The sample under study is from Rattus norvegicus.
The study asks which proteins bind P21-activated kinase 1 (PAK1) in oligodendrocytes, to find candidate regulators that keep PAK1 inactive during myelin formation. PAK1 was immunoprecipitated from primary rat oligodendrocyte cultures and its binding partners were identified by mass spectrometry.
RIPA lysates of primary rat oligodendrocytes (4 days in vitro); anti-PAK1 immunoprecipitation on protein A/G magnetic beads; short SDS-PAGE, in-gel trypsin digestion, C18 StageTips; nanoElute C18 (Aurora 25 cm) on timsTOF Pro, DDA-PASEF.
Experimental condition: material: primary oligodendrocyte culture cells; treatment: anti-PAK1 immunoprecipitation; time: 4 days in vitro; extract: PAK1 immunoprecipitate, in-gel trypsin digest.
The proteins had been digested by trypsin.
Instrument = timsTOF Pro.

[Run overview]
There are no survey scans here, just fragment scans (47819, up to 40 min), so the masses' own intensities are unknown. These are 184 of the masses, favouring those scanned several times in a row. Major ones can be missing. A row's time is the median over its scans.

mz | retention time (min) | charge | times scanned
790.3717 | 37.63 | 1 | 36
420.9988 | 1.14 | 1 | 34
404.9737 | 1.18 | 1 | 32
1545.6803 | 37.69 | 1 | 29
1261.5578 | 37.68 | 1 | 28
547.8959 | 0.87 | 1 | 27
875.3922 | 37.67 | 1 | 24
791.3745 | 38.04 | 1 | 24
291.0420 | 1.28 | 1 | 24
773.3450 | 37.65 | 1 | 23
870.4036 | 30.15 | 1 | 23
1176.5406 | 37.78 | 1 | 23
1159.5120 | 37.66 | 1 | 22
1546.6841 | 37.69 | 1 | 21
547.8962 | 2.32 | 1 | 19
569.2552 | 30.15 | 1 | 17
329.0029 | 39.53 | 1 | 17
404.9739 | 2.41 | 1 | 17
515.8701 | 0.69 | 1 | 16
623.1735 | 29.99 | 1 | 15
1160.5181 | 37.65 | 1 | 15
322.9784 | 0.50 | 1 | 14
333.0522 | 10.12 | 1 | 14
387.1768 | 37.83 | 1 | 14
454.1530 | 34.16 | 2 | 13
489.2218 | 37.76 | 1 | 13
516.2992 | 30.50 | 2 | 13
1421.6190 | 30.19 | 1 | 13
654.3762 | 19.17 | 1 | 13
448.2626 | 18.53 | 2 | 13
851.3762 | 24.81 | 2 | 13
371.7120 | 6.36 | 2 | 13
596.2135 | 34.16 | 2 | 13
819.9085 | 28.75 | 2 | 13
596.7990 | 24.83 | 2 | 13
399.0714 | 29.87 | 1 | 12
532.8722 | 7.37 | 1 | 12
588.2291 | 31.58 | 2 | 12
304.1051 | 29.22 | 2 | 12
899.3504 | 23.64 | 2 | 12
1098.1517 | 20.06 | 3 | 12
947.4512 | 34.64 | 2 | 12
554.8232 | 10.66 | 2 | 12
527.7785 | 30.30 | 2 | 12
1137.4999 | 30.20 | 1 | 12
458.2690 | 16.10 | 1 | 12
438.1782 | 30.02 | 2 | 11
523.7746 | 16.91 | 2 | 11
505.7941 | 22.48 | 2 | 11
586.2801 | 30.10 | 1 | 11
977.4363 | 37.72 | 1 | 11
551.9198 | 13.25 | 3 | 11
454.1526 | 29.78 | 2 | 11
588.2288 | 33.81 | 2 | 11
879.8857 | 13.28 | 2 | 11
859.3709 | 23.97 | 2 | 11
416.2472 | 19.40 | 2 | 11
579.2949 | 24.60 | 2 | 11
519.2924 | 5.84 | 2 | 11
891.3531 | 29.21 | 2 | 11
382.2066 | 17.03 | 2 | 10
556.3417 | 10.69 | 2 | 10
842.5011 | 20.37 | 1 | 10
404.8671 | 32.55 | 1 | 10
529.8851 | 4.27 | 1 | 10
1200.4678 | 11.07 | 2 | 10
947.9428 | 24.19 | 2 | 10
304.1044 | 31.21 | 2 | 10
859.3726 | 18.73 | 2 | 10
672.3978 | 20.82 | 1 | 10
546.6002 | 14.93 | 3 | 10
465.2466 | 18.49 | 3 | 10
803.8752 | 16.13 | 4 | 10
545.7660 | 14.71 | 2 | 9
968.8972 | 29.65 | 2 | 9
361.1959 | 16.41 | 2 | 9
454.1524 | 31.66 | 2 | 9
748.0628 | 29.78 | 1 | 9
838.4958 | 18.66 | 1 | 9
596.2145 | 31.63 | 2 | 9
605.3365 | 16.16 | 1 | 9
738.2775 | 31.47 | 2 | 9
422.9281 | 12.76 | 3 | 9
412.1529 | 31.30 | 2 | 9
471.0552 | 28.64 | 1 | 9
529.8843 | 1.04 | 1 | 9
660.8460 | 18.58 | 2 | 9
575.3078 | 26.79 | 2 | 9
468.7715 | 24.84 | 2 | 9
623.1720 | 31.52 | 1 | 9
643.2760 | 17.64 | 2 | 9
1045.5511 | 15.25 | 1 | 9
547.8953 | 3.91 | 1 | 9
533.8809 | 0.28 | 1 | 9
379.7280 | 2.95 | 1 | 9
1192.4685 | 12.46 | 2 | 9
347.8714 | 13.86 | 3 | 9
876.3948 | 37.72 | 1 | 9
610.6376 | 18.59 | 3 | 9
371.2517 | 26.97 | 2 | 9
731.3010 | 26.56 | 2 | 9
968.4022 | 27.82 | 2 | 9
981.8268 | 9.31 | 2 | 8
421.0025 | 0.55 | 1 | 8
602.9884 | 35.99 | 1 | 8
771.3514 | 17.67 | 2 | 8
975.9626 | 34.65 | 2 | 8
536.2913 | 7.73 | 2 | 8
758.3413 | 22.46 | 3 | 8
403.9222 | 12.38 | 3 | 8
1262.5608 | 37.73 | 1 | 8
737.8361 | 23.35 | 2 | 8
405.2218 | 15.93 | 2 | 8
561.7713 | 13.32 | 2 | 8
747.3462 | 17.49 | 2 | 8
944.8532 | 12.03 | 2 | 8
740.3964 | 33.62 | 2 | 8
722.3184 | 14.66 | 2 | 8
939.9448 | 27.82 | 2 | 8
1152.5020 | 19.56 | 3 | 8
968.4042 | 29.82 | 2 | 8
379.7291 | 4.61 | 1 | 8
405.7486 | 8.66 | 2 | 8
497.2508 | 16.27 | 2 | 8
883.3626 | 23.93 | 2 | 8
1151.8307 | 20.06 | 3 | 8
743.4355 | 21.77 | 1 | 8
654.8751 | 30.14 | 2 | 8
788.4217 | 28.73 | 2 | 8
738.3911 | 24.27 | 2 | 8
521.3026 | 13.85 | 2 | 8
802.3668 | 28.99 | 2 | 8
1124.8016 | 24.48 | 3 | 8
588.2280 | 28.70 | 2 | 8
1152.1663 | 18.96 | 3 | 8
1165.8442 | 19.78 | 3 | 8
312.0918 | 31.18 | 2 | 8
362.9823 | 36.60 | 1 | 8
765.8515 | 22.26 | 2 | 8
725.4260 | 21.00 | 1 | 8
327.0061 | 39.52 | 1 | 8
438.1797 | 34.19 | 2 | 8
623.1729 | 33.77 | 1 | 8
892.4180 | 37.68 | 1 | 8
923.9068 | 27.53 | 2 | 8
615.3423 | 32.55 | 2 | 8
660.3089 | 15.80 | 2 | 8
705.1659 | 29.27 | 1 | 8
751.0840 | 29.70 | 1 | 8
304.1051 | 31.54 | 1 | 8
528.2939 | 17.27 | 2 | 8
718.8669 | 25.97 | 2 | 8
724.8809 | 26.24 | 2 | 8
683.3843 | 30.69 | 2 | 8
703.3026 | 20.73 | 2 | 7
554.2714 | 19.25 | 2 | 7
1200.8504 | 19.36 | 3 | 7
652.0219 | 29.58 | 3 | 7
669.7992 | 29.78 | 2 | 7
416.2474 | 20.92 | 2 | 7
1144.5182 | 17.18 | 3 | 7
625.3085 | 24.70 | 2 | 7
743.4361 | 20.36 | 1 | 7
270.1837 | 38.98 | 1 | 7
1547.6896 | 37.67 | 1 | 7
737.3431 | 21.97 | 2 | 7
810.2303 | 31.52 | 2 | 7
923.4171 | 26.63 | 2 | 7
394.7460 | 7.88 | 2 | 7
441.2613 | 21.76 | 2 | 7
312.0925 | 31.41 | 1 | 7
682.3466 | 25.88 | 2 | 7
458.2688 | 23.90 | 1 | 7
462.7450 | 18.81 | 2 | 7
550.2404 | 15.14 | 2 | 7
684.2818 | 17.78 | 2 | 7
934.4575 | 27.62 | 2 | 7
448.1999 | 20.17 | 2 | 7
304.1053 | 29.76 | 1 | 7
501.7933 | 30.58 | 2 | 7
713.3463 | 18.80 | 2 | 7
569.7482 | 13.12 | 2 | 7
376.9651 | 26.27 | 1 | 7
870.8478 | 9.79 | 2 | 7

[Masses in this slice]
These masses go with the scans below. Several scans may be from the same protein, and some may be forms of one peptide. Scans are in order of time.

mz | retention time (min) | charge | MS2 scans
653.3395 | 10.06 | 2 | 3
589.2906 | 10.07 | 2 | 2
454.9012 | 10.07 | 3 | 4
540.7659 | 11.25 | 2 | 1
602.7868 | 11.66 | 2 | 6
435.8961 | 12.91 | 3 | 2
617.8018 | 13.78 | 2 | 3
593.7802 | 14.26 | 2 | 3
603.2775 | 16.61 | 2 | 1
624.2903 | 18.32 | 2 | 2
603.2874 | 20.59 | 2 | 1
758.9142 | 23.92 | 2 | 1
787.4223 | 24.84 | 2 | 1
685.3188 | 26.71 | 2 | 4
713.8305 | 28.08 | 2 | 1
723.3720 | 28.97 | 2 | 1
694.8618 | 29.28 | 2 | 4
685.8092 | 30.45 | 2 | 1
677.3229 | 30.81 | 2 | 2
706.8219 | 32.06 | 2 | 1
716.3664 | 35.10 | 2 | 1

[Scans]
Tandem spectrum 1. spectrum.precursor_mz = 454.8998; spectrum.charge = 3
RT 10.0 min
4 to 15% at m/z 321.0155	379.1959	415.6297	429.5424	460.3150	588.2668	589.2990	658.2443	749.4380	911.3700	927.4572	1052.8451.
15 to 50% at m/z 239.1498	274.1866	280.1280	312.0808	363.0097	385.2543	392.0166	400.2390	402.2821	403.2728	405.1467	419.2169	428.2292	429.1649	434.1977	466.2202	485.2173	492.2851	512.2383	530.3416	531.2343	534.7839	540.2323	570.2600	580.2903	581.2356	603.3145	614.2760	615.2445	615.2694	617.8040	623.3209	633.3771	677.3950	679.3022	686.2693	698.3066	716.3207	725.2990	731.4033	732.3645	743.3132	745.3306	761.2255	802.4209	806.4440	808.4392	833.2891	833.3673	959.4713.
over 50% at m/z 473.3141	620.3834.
Putative peptide: KPSDE(+57.02)EFAVRK (prob. 40%) or KPSDEE(+57.02)FAVRK (prob. 10%) or KPSD(+57.02)EEFAVRK (prob. 5%)
Source protein: Rho guanine nucleotide exchange factor 7 (Arhgef7, O55043), if the peptide is right
Fragment annotation for the leading candidate: 385.25 is y3-NH3 | 402.28 is y3 | 473.31 is y4 | 614.28 is b5 | 617.80 is y10++ | 620.38 is y5 | 725.30 is b6-H2O | 743.31 is b6 | 749.44 is y6

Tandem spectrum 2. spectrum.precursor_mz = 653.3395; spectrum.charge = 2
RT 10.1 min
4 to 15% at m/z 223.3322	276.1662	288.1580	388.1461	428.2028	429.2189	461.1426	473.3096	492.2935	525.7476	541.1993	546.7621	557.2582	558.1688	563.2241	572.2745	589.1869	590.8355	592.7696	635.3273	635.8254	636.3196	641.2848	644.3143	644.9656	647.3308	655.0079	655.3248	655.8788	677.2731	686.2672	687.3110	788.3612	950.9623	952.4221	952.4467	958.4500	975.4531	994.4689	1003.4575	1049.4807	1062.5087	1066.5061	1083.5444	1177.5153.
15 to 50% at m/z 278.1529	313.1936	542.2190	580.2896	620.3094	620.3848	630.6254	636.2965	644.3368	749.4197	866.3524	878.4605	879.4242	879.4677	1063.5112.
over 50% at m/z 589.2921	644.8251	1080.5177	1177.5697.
Putative peptide: KPSDEEFAVRK (prob. 99%)
Source protein: Rho guanine nucleotide exchange factor 7 (Arhgef7, O55043)
Fragment annotation: 428.20 is b4 | 461.14 is internal-SDEE | 473.31 is y4 | 557.26 is b5 | 580.29 is b10++ | 589.29 is y10++ | 620.38 is y5 | 644.34 is parent-H2O++ | 644.83 is parent-NH3++ | 749.42 is y6 | 878.46 is y7 | 879.47 is y7 M+1 | 1003.46 is b9 | 1062.51 is y9-H2O | 1080.52 is y9 | 1177.57 is y10

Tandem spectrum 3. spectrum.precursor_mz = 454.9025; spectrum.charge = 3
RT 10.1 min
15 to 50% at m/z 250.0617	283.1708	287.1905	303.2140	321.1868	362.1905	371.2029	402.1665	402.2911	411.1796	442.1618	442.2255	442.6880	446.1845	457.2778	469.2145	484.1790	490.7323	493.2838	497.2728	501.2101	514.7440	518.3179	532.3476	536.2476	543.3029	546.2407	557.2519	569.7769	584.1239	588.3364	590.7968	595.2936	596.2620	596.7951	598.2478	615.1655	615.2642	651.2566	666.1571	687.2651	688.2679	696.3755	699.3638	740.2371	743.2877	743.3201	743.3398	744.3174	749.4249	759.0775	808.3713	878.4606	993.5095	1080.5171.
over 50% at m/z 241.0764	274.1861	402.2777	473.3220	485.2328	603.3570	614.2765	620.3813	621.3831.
Putative peptide: (+57.02)-KPSDEEFAVRK (prob. 40%) or K(+57.02)PSDEEFAVRK (prob. 25%)
Source protein: Rho guanine nucleotide exchange factor 7 (Arhgef7, O55043), if the peptide is right
Fragment annotation for the leading candidate: 283.17 is b2 | 303.21 is y2 | 402.28 is y3 | 473.32 is y4 | 485.23 is b4 | 596.26 is b5-H2O | 603.36 is y5-NH3 | 614.28 is b5 | 620.38 is y5 | 743.32 is b6 | 749.42 is y6 | 878.46 is y7 | 993.51 is y8 | 1080.52 is y9

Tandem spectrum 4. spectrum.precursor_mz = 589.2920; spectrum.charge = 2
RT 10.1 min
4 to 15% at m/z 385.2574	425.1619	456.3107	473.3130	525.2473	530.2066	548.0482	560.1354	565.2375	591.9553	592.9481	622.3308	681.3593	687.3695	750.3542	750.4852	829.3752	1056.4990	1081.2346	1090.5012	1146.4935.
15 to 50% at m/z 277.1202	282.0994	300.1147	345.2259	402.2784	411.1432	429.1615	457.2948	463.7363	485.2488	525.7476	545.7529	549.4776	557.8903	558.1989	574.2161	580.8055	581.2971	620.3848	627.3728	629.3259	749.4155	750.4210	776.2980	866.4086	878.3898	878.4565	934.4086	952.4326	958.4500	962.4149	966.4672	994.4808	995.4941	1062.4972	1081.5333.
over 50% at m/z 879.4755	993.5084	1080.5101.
Relative to scan 2, the neutral mass is about 128.10 Da lighter. Shared peaks include that scan's y4, y5, y6, y7 and y9. Moved by the same mass: that scan's b4 to 300.11 (b3 here), b5 to 429.16 (b4 here).
Putative peptide: PSDEEFAVRK (prob. 99%)
Source protein: Rho guanine nucleotide exchange factor 7 (Arhgef7, O55043)
Fragment annotation: 300.11 is b3 | 385.26 is y3-NH3 | 402.28 is y3 | 411.14 is b4-H2O | 429.16 is b4 | 473.31 is y4 | 530.21 is a5 | 558.20 is b5 | 620.38 is y5 | 749.42 is y6 | 776.30 is b7 | 878.46 is y7 | 993.51 is y8 | 1062.50 is y9-H2O | 1080.51 is y9

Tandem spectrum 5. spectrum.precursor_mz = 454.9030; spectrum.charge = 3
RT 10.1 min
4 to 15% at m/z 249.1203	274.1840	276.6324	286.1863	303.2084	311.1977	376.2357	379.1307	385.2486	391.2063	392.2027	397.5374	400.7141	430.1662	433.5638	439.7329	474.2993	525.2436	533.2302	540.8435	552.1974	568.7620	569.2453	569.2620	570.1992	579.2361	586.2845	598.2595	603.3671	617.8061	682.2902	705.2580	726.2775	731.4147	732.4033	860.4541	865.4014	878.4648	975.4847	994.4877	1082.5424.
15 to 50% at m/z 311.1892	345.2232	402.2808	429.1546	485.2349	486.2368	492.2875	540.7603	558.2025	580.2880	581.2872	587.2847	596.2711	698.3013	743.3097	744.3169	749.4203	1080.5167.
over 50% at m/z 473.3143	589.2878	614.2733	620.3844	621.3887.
Compared with scan 2, this peptide measures about 57.02 Da heavier. Shared peaks include scan 2's y4, y5, y6, y7, y9 and y10++. Moved by the same mass: scan 2's b4 to 485.23, b5 to 614.27.
Putative peptide: (+57.02)-KPSDEEFAVRK (prob. 55%) or K(+57.02)PSDEEFAVRK (prob. 20%)
Source protein: Rho guanine nucleotide exchange factor 7 (Arhgef7, O55043), if the peptide is right
Fragment annotation for the leading candidate: 286.19 is y2-NH3 | 303.21 is y2 | 385.25 is y3-NH3 | 402.28 is y3 | 429.15 is internal-PSDE | 439.73 is y7++ | 473.31 is y4 | 485.23 is b4 | 540.76 is y9++ | 580.29 is y10-H2O++ | 589.29 is y10++ | 596.27 is b5-H2O | 603.37 is y5-NH3 | 614.27 is b5 | 620.38 is y5 | 705.26 is internal-PSDEEF | 726.28 is b6-NH3 | 731.41 is y6-H2O | 732.40 is y6-NH3 | 743.31 is b6 | 749.42 is y6 | 860.45 is y7-H2O | 878.46 is y7 | 975.48 is y8-H2O | 1080.52 is y9

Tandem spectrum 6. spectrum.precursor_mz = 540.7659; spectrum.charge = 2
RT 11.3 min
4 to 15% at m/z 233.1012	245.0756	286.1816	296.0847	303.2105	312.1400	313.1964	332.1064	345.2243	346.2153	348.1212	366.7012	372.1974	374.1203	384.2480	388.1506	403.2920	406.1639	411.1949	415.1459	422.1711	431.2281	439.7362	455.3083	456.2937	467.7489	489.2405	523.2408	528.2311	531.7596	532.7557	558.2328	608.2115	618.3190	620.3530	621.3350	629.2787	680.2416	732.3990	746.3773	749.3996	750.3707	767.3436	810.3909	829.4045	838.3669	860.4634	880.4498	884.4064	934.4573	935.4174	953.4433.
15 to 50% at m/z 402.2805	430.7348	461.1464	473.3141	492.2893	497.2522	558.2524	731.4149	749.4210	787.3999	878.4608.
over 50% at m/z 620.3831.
Compared with scan 4, the neutral mass is about 97.05 Da lighter. Shared peaks include scan 4's y3, y4, y5, y6 and y7. Moved by the same mass: scan 4's b4 to 332.11 (b3 here), b5 to 461.15 (b4 here).
Putative peptide: SDEEFAVRK (prob. 99%)
Source protein: Rho guanine nucleotide exchange factor 7 (Arhgef7, O55043)
Fragment annotation: 245.08 is internal-DE | 286.18 is y2-NH3 | 303.21 is y2 | 332.11 is b3 | 366.70 is y6-NH3++ | 402.28 is y3 | 430.73 is y7-H2O++ | 431.23 is y7-NH3++ | 439.74 is y7++ | 456.29 is y4-NH3 | 461.15 is b4 | 473.31 is y4 | 497.25 is y8++ | 531.76 is parent-H2O++ | 608.21 is b5 | 620.38 is y5 | 731.41 is y6-H2O | 732.40 is y6-NH3 | 749.42 is y6 | 860.46 is y7-H2O | 878.46 is y7

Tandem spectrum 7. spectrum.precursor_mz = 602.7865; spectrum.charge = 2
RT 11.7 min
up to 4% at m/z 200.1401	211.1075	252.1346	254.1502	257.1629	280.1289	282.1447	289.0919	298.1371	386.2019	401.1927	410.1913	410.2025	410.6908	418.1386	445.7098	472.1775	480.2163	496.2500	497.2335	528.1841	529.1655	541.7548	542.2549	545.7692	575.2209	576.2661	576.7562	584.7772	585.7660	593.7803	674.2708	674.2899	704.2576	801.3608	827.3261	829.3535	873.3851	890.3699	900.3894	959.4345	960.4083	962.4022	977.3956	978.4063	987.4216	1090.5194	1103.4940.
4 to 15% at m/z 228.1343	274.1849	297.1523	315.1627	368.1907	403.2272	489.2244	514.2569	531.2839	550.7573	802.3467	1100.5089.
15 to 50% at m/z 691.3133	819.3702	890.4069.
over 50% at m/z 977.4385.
Putative peptide: NLSAQC(+57.02)QEVR (prob. 99%)
Source protein: Rho guanine nucleotide exchange factor 7 (Arhgef7, O55043)
Fragment annotation: 200.14 is a2 | 211.11 is b2-NH3 | 228.13 is b2 | 257.16 is y2-NH3 | 274.18 is y2 | 289.09 is internal-QC(+57.02) | 297.15 is b3-H2O | 298.14 is b3-NH3 | 315.16 is b3 | 368.19 is b4-H2O | 386.20 is b4 | 403.23 is y3 | 410.19 is y6++ | 418.14 is internal-C(+57.02)QE | 445.71 is y7++ | 480.22 is y8-H2O++ | 489.22 is y8++ | 496.25 is b5-H2O | 497.23 is b5-NH3 | 514.26 is b5 | 531.28 is y4 | 545.77 is y9++ | 593.78 is parent-H2O++ | 674.29 is b6 | 691.31 is y5 | 801.36 is y6-H2O | 802.35 is b7 | 819.37 is y6 | 873.39 is y7-NH3 | 890.41 is y7 | 959.43 is y8-H2O | 960.41 is y8-NH3 | 977.44 is y8 | 1090.52 is y9

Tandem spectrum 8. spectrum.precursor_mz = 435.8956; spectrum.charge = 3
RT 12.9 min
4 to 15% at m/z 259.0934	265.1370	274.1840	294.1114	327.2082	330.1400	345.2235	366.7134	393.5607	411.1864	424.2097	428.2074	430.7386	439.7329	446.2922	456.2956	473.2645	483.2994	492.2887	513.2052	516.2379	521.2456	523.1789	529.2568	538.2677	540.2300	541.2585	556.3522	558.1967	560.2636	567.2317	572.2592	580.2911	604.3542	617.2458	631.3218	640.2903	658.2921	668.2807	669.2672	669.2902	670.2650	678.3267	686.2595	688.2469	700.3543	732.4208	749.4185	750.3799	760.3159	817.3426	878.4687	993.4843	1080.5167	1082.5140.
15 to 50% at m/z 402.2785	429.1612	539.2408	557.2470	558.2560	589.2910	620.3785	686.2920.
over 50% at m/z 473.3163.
The same neutral mass as scan 2, in a different charge state, but 3 min later. The peaks in common include scan 2's b5, b10++, y4, y5, y6, y7, y9 and y10++.
Putative peptide: KPSDEEFAVRK (prob. 99%)
Source protein: Rho guanine nucleotide exchange factor 7 (Arhgef7, O55043)
Fragment annotation: 327.21 is internal-AVR | 402.28 is y3 | 411.19 is b4-NH3 | 428.21 is b4 | 439.73 is y7++ | 456.30 is y4-NH3 | 473.32 is y4 | 529.26 is a5 | 539.24 is b5-H2O | 540.23 is b5-NH3 | 557.25 is b5 | 558.20 is internal-PSDEE | 580.29 is b10++ | 589.29 is y10++ | 620.38 is y5 | 658.29 is a6 | 668.28 is b6-H2O | 669.27 is b6-NH3 | 686.29 is b6 | 749.42 is y6 | 878.47 is y7 | 993.48 is y8 | 1080.52 is y9

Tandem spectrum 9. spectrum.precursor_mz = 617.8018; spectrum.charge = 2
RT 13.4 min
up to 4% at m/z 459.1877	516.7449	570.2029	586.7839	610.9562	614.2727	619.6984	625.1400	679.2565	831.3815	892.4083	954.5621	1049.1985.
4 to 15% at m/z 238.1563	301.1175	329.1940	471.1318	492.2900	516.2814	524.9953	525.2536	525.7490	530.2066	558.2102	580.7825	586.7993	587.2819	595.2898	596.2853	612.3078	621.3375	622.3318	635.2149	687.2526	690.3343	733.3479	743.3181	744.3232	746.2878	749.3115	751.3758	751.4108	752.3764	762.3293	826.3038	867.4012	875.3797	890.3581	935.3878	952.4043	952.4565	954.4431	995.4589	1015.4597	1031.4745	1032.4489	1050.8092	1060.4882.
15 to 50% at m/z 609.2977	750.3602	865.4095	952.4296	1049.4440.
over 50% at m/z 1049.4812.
Putative peptide: (+57.02)-KPSDEEFAVR (prob. 60%) or K(+57.02)PSDEEFAVR (prob. 30%)
Source protein: Rho guanine nucleotide exchange factor 7 (Arhgef7, O55043)
Fragment annotation for the leading candidate: 492.29 is y4 | 525.25 is y9++ | 609.30 is parent-NH3++ | 614.27 is b5 | 621.34 is y5 | 733.35 is y6-NH3 | 743.32 is b6 | 865.41 is y7 | 952.43 is y8 | 1031.47 is y9-H2O | 1032.45 is y9-NH3 | 1049.48 is y9 | 1060.49 is b9

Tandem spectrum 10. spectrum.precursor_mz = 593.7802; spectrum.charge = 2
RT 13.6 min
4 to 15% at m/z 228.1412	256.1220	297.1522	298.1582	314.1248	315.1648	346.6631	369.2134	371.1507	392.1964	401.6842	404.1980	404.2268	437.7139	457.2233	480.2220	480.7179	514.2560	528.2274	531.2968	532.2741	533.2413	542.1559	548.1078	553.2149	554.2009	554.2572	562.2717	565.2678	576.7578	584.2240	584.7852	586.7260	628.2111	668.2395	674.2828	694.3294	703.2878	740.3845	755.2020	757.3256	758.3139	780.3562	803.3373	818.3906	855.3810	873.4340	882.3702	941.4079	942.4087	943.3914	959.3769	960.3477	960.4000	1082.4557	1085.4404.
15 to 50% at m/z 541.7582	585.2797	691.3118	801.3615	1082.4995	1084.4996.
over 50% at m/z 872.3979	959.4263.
Putative peptide: no reliable match

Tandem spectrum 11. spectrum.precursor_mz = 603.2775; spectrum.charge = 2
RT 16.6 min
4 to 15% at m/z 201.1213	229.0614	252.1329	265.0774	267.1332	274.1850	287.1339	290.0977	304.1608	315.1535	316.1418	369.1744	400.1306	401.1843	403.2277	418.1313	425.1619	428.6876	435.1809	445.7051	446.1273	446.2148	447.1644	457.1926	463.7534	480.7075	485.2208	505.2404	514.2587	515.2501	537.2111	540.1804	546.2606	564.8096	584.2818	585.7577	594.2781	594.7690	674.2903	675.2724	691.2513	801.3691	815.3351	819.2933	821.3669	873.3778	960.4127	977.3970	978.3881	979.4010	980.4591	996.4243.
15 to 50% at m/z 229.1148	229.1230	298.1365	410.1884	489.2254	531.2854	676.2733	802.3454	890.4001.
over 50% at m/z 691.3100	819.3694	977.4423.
Against scan 7, the neutral mass is about 0.98 Da heavier. Recurring here: scan 7's y4, y5, y6, y6++, y7, y7++, y8 and y8++. Shifted by that mass: that scan's b2 to 229.11, b3 to 316.14, b5 to 515.25, b6 to 675.27.
Putative peptide: N(+0.98)LSAQC(+57.02)QEVR (prob. 99%)
Source protein: Rho guanine nucleotide exchange factor 7 (Arhgef7, O55043)
Fragment annotation: 201.12 is a2 | 229.11 is b2 | 274.19 is y2 | 287.13 is internal-SAQ | 298.14 is b3-H2O | 316.14 is b3 | 369.17 is b4-H2O | 401.18 is y6-H2O++ | 403.23 is y3 | 410.19 is y6++ | 445.71 is y7++ | 447.16 is internal-SAQC(+57.02) | 480.71 is y8-NH3++ | 489.23 is y8++ | 514.26 is y4-NH3 | 515.25 is b5 | 531.29 is y4 | 594.28 is parent-H2O++ | 594.77 is parent-NH3++ | 674.29 is y5-NH3 | 675.27 is b6 | 691.31 is y5 | 801.37 is y6-H2O | 802.35 is y6-NH3 | 819.37 is y6 | 873.38 is y7-NH3 | 890.40 is y7 | 960.41 is y8-NH3 | 977.44 is y8

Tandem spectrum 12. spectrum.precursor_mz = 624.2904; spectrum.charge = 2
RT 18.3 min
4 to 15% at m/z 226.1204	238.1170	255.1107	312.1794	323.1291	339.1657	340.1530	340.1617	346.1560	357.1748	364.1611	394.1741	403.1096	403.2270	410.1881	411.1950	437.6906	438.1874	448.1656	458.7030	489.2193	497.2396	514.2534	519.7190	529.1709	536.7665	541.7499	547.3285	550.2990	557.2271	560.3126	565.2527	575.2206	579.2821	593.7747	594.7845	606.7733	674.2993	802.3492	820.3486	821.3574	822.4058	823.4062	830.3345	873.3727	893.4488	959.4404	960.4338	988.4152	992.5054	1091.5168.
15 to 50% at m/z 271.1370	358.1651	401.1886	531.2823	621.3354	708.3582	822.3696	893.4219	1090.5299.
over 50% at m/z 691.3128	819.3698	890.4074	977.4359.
Compared with scan 7, the neutral mass is about 43.01 Da heavier. Recurring here: scan 7's y4, y5, y6, y6++, y7, y8, y8++ and y9. Moved by the same mass: that scan's b2 to 271.14, b3 to 358.17.
Putative peptide: (+43.01)-NLSAQC(+57.02)QEVR (prob. 90%)
Source protein: Rho guanine nucleotide exchange factor 7 (Arhgef7, O55043)
Fragment annotation: 271.14 is b2 | 340.16 is b3-H2O | 346.16 is y5++ | 357.17 is internal-QEV | 358.17 is b3 | 403.23 is y3 | 410.19 is y6++ | 411.20 is b4-H2O | 489.22 is y8++ | 514.25 is y4-NH3 | 531.28 is y4 | 691.31 is y5 | 802.35 is y6-NH3 | 819.37 is y6 | 873.37 is y7-NH3 | 890.41 is y7 | 977.44 is y8 | 1090.53 is y9

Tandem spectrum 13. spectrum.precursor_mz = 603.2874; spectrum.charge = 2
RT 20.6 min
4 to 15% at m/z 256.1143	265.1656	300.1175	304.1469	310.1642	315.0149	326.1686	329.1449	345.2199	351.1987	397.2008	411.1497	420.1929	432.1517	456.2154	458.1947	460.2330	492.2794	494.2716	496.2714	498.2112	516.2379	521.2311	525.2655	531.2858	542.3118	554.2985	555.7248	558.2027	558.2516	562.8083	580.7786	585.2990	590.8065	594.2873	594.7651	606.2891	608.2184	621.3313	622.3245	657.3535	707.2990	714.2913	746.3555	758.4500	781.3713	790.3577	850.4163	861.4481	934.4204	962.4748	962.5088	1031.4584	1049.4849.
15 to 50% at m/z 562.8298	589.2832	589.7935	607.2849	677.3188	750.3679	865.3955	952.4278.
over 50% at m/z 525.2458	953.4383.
Putative peptide: K(+27.99)PSDEEFAVR (prob. 70%) or (+27.99)-KPSDEEFAVR (prob. 20%)
Source protein: Rho guanine nucleotide exchange factor 7 (Arhgef7, O55043)
Fragment annotation for the leading candidate: 300.12 is internal-PSD | 345.22 is y3 | 456.22 is b4 | 458.19 is b8-NH3++ | 516.24 is b9++ | 525.25 is y9++ | 558.20 is internal-PSDEE | 594.29 is parent-H2O++ | 594.77 is parent-NH3++ | 621.33 is y5 | 714.29 is b6 | 750.37 is y6 | 865.40 is y7 | 934.42 is y8-H2O | 952.43 is y8 | 953.44 is y8 M+1 | 1031.46 is b9 | 1049.48 is y9

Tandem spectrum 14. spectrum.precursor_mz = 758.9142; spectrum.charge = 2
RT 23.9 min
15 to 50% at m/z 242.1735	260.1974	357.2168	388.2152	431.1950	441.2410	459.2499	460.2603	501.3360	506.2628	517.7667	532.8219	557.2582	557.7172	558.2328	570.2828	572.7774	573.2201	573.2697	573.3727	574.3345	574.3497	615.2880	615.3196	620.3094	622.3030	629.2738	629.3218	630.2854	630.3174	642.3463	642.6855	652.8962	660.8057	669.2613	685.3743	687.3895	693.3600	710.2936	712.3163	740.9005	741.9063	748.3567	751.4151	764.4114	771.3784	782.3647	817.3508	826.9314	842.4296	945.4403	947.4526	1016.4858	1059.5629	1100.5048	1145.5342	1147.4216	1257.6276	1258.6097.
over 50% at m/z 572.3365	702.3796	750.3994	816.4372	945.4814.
Putative peptide: KSTAALEEDAQILK (prob. 99%)
Source protein: Rho guanine nucleotide exchange factor 7 (Arhgef7, O55043) (or a close relative)
Fragment annotation: 260.20 is y2 | 388.22 is b4 | 441.24 is b5-H2O | 459.25 is b5 | 501.34 is y4 | 572.34 is b6 | 572.78 is b11++ | 620.31 is b12-H2O++ | 629.32 is b12++ | 642.35 is y12-H2O++ | 687.39 is y6 | 750.40 is parent-NH3++ | 816.44 is y7 | 945.44 is b9 | 945.48 is y8 | 1016.49 is b10 | 1257.63 is b12

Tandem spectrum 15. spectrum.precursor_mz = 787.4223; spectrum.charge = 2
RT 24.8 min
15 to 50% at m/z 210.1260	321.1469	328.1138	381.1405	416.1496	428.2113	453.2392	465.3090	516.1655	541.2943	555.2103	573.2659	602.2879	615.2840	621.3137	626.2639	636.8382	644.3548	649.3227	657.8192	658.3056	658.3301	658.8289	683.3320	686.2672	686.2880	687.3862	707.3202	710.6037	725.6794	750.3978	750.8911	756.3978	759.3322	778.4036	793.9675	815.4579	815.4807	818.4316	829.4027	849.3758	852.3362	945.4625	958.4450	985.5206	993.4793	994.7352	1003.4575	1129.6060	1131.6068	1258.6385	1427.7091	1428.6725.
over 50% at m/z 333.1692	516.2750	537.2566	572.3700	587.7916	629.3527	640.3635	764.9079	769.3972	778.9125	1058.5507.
Putative peptide: K(+57.02)STAALEEDAQILK (prob. 25%) or (+57.02)-KSTAALEEDAQILK (prob. 5%)
Source protein: Rho guanine nucleotide exchange factor 7 (Arhgef7, O55043) (or a close relative), if the peptide is right
Fragment annotation for the leading candidate: 428.21 is b4-NH3 | 516.28 is b5 | 537.26 is b10++ | 572.37 is y5 | 629.35 is b6 | 649.32 is b12-NH3++ | 657.82 is b12++ | 687.39 is y6 | 778.40 is parent-H2O++ | 778.91 is parent-NH3++ | 945.46 is y8 | 1058.55 is y9 | 1129.61 is y10 | 1427.71 is b13

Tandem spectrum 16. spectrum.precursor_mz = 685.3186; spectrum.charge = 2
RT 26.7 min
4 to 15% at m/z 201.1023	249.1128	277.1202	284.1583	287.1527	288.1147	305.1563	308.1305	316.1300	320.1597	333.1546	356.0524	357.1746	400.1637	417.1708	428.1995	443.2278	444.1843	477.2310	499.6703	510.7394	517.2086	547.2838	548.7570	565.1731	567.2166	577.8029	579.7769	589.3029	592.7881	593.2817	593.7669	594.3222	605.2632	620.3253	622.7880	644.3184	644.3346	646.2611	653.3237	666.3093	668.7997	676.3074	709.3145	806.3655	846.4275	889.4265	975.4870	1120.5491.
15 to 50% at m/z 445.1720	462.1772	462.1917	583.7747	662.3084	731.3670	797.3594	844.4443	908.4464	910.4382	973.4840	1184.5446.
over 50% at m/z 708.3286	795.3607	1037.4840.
Putative peptide: NAFEISGSM(+15.99)IER (prob. 99%)
Source protein: Rho guanine nucleotide exchange factor 7 (Arhgef7, O55043)
Fragment annotation: 305.16 is a3 | 316.13 is b3-NH3 | 333.15 is b3 | 444.18 is b4-H2O | 445.17 is b4-NH3 | 462.19 is b4 | 477.23 is internal-FEIS | 510.74 is y9-NH3++ | 583.77 is y10-H2O++ | 592.79 is y10++ | 644.33 is y6-CH4SO | 653.32 is parent-CH4SO++ | 662.31 is b6 | 676.31 is parent-H2O++ | 708.33 is y6 | 731.37 is y7-CH4SO | 795.36 is y7 | 806.37 is b8 | 844.44 is y8-CH4SO | 908.45 is y8 | 973.48 is y9-CH4SO | 1037.48 is y9 | 1120.55 is y10-CH4SO | 1184.54 is y10

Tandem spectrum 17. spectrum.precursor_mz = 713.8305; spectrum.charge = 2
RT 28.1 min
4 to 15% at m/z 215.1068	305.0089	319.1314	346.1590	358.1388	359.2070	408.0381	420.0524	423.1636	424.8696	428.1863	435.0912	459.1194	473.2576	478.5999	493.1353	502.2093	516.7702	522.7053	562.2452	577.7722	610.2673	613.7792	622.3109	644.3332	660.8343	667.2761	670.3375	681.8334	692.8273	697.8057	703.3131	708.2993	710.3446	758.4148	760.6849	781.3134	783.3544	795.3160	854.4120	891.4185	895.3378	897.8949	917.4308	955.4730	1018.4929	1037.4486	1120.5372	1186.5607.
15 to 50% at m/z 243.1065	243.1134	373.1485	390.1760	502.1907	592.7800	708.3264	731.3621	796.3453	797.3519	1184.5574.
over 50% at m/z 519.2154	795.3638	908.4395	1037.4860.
Putative peptide: (+57.02)-NAFEISGSM(+15.99)IER (prob. 35%)
Source protein: Rho guanine nucleotide exchange factor 7 (Arhgef7, O55043), if the peptide is right
Fragment annotation: 243.11 is b2 | 346.16 is y6-NH3++ | 373.15 is b3-NH3 | 390.18 is b3 | 502.19 is b4-NH3 | 519.22 is b4 | 592.78 is y10++ | 644.33 is y6-CH4SO | 681.83 is parent-CH4SO++ | 708.33 is y6 | 731.36 is y7-CH4SO | 795.36 is y7 | 891.42 is y8-NH3 | 908.44 is y8 | 1037.49 is y9 | 1184.56 is y10

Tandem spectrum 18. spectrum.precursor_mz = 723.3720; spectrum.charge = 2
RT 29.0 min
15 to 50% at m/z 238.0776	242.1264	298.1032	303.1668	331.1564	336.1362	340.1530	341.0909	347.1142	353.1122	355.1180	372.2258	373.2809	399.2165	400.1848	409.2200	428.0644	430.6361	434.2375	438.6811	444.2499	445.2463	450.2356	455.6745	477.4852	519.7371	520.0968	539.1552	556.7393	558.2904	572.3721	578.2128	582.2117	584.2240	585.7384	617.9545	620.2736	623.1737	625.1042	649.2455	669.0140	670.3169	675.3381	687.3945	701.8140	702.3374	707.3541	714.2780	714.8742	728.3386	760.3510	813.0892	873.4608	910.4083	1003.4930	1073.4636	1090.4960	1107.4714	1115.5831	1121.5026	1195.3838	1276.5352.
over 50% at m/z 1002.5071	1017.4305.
Putative peptide: STAALEE(+57.02)DAQILK (prob. 75%)
Source protein: Rho guanine nucleotide exchange factor 7 (Arhgef7, O55043) (or a close relative), if the peptide is right
Fragment annotation: 331.16 is b4 | 373.28 is y3 | 444.25 is b5 | 558.29 is y9++ | 572.37 is y5 | 687.39 is y6 | 714.87 is parent-NH3++ | 873.46 is y7 | 1002.51 is y8 | 1073.46 is b10 | 1115.58 is y9

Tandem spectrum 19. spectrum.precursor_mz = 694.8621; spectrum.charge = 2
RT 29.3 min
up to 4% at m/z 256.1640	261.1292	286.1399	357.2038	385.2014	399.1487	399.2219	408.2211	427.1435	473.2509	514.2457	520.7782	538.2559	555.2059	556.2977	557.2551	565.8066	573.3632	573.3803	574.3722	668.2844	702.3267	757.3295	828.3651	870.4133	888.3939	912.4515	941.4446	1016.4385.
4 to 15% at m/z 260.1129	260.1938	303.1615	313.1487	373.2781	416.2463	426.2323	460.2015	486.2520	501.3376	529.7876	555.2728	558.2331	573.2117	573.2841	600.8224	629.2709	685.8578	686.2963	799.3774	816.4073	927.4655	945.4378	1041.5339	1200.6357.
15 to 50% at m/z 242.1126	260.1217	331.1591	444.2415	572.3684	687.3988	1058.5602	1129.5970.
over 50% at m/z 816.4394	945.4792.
Relative to scan 14, the neutral mass is about 128.10 Da lighter. Recurring here: that scan's y2, y4, y6, y7 and y8. Moved by the same mass: that scan's b6 to 444.24 (b5 here), b10 to 888.39 (b9 here).
Putative peptide: STAALEEDAQILK (prob. 99%)
Source protein: Rho guanine nucleotide exchange factor 7 (Arhgef7, O55043) (or a close relative)
Fragment annotation: 242.11 is b3-H2O | 256.16 is internal-AAL | 260.12 is b3 | 260.19 is y2 | 303.16 is a4 | 313.15 is b4-H2O | 331.16 is b4 | 373.28 is y3 | 416.25 is a5 | 426.23 is b5-H2O | 444.24 is b5 | 473.25 is y8++ | 501.34 is y4 | 520.78 is y9-H2O++ | 529.79 is y9++ | 555.27 is b6-H2O | 556.30 is y10-H2O++ | 572.37 is y5 | 573.28 is b6 | 600.82 is y11++ | 685.86 is parent-H2O++ | 687.40 is y6 | 702.33 is b7 | 816.44 is y7 | 888.39 is b9 | 927.47 is y8-H2O | 945.48 is y8 | 1016.44 is b10 | 1041.53 is y9-NH3 | 1058.56 is y9 | 1129.60 is y10 | 1200.64 is y11

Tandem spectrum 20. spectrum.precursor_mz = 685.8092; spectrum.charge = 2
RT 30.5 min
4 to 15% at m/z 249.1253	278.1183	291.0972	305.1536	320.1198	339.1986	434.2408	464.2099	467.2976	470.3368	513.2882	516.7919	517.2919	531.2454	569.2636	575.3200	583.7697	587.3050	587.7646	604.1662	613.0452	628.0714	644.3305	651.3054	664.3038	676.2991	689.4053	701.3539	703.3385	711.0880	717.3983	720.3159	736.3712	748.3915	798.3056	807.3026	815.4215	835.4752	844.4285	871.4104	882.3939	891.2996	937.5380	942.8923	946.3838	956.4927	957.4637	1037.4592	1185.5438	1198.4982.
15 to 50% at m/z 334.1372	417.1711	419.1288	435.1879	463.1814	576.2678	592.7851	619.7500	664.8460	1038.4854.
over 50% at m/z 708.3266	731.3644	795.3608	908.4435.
Relative to scan 16, the neutral mass is about 0.98 Da heavier. Shared peaks include scan 16's y6, y7, y8 and y10++. Moved by the same mass: scan 16's b3 to 334.14, b4 to 463.18.
Putative peptide: N(+0.98)AFEISGSM(+15.99)IER (prob. 95%)
Source protein: Rho guanine nucleotide exchange factor 7 (Arhgef7, O55043)
Fragment annotation: 334.14 is b3 | 435.19 is a4 | 463.18 is b4 | 576.27 is b5 | 583.77 is y10-H2O++ | 592.79 is y10++ | 644.33 is y6-CH4SO | 651.31 is y5 | 708.33 is y6 | 720.32 is b7 | 731.36 is y7-CH4SO | 795.36 is y7 | 908.44 is y8

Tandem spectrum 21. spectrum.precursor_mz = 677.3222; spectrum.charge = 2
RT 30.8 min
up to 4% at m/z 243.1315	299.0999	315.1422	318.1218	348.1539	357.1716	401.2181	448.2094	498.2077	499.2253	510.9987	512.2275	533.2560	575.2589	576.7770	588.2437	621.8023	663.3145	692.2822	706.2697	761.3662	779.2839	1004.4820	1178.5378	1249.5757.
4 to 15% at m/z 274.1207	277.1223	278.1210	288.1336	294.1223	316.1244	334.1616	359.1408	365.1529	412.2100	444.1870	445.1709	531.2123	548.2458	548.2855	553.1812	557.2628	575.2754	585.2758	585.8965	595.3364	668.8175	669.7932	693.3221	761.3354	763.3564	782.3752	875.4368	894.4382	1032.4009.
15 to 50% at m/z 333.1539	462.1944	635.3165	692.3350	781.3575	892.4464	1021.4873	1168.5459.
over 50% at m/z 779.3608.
Against scan 16, this peptide measures about 15.99 Da lighter. The peaks in common include that scan's b3 and b4. Moved by the same mass: scan 16's y6 to 692.34, y7 to 779.36, y8 to 892.45, y9 to 1021.49, y10 to 1168.55.
Putative peptide: NAFEISGSMIER (prob. 99%)
Source protein: Rho guanine nucleotide exchange factor 7 (Arhgef7, O55043)
Fragment annotation: 243.13 is internal-EI | 315.14 is b3-H2O | 316.12 is b3-NH3 | 333.15 is b3 | 348.15 is internal-AFE | 444.19 is b4-H2O | 445.17 is b4-NH3 | 462.19 is b4 | 548.29 is y4 | 557.26 is b5-H2O | 575.28 is b5 | 635.32 is y5 | 668.82 is parent-NH3++ | 692.34 is y6 | 761.37 is y7-H2O | 779.36 is y7 | 875.44 is y8-NH3 | 892.45 is y8 | 1004.48 is y9-NH3 | 1021.49 is y9 | 1168.55 is y10

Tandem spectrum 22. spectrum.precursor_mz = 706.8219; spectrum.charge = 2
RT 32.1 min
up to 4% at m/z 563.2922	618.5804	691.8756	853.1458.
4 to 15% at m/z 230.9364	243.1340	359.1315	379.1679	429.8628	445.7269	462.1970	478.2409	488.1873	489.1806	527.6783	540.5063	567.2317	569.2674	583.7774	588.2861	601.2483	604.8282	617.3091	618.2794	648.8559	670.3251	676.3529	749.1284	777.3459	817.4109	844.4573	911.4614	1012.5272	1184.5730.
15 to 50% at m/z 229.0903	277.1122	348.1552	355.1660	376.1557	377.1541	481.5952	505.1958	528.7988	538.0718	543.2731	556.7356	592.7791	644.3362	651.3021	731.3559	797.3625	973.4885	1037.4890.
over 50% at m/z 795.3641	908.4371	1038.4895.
Putative peptide: (+43.01)-NAFEISGSM(+15.99)IER (prob. 35%)
Source protein: Rho guanine nucleotide exchange factor 7 (Arhgef7, O55043), if the peptide is right
Fragment annotation: 229.09 is b2 | 277.11 is internal-FE | 348.16 is a3 | 359.13 is b3-NH3 | 376.16 is b3 | 445.73 is y8-H2O++ | 505.20 is b4 | 583.78 is y10-H2O++ | 592.78 is y10++ | 601.25 is b5-NH3 | 618.28 is b5 | 651.30 is y5 | 731.36 is y7-CH4SO | 777.35 is y7-H2O | 795.36 is y7 | 908.44 is y8 | 973.49 is y9-CH4SO | 1037.49 is y9 | 1038.49 is y9 M+1

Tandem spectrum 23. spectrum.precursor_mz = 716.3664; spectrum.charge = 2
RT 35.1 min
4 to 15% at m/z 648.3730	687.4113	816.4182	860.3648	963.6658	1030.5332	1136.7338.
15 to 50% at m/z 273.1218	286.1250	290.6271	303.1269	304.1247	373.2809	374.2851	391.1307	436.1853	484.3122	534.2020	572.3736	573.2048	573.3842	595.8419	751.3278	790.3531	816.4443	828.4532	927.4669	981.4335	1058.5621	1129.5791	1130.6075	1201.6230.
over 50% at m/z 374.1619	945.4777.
Relative to scan 19, this peptide measures about 43.01 Da heavier. Recurring here: scan 19's y3, y5, y6, y7, y8 and y9. Shifted by that mass: that scan's b3 to 303.13, b4 to 374.16.
Putative peptide: (+43.01)-STAALEEDAQILK (prob. 90%)
Source protein: Rho guanine nucleotide exchange factor 7 (Arhgef7, O55043) (or a close relative)
Fragment annotation: 303.13 is b3 | 373.28 is y3 | 374.16 is b4 | 484.31 is y4-NH3 | 572.37 is y5 | 687.41 is y6 | 816.44 is y7 | 860.36 is b8 | 927.47 is y8-H2O | 945.48 is y8 | 1058.56 is y9

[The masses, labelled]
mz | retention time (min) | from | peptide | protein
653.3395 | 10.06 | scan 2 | KPSDEEFAVRK | Arhgef7
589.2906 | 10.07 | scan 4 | PSDEEFAVRK | Arhgef7
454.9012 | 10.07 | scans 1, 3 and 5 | (+57.02)-KPSDEEFAVRK (uncertain) | Arhgef7, if the peptide is right
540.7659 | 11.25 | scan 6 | SDEEFAVRK | Arhgef7
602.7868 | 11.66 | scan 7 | NLSAQC(+57.02)QEVR | Arhgef7
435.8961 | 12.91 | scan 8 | KPSDEEFAVRK | Arhgef7
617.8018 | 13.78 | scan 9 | (+57.02)-KPSDEEFAVR (site uncertain) | Arhgef7
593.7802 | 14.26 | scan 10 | no label | -
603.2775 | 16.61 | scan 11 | N(+0.98)LSAQC(+57.02)QEVR | Arhgef7
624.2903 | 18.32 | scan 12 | (+43.01)-NLSAQC(+57.02)QEVR | Arhgef7
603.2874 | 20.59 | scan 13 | K(+27.99)PSDEEFAVR (site uncertain) | Arhgef7
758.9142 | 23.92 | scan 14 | KSTAALEEDAQILK | Arhgef7 (or a close relative)
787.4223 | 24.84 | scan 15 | K(+57.02)STAALEEDAQILK (only a guess) | Arhgef7 (or a close relative), if the peptide is right
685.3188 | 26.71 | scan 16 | NAFEISGSM(+15.99)IER | Arhgef7
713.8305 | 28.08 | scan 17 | (+57.02)-NAFEISGSM(+15.99)IER (only a guess) | Arhgef7, if the peptide is right
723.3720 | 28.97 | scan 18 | STAALEE(+57.02)DAQILK (uncertain) | Arhgef7 (or a close relative), if the peptide is right
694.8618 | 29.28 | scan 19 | STAALEEDAQILK | Arhgef7 (or a close relative)
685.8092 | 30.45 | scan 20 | N(+0.98)AFEISGSM(+15.99)IER | Arhgef7
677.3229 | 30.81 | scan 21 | NAFEISGSMIER | Arhgef7
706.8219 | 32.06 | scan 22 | (+43.01)-NAFEISGSM(+15.99)IER (only a guess) | Arhgef7, if the peptide is right
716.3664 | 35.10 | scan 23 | (+43.01)-STAALEEDAQILK | Arhgef7 (or a close relative)

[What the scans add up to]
- Scans 2, 4, 6, 7, 8, 9, 11, 12, 13, 14, 16, 19, 20, 21 and 23: 8 peptides of Rho guanine nucleotide exchange factor 7 (Arhgef7, O55043). These scans cover residues 265-274, 366-377 and 514-537 of its 646 residues. 2 of the peptides could also come from a close relative. Scans 1, 3, 5, 15, 17, 18 and 22 may belong here too.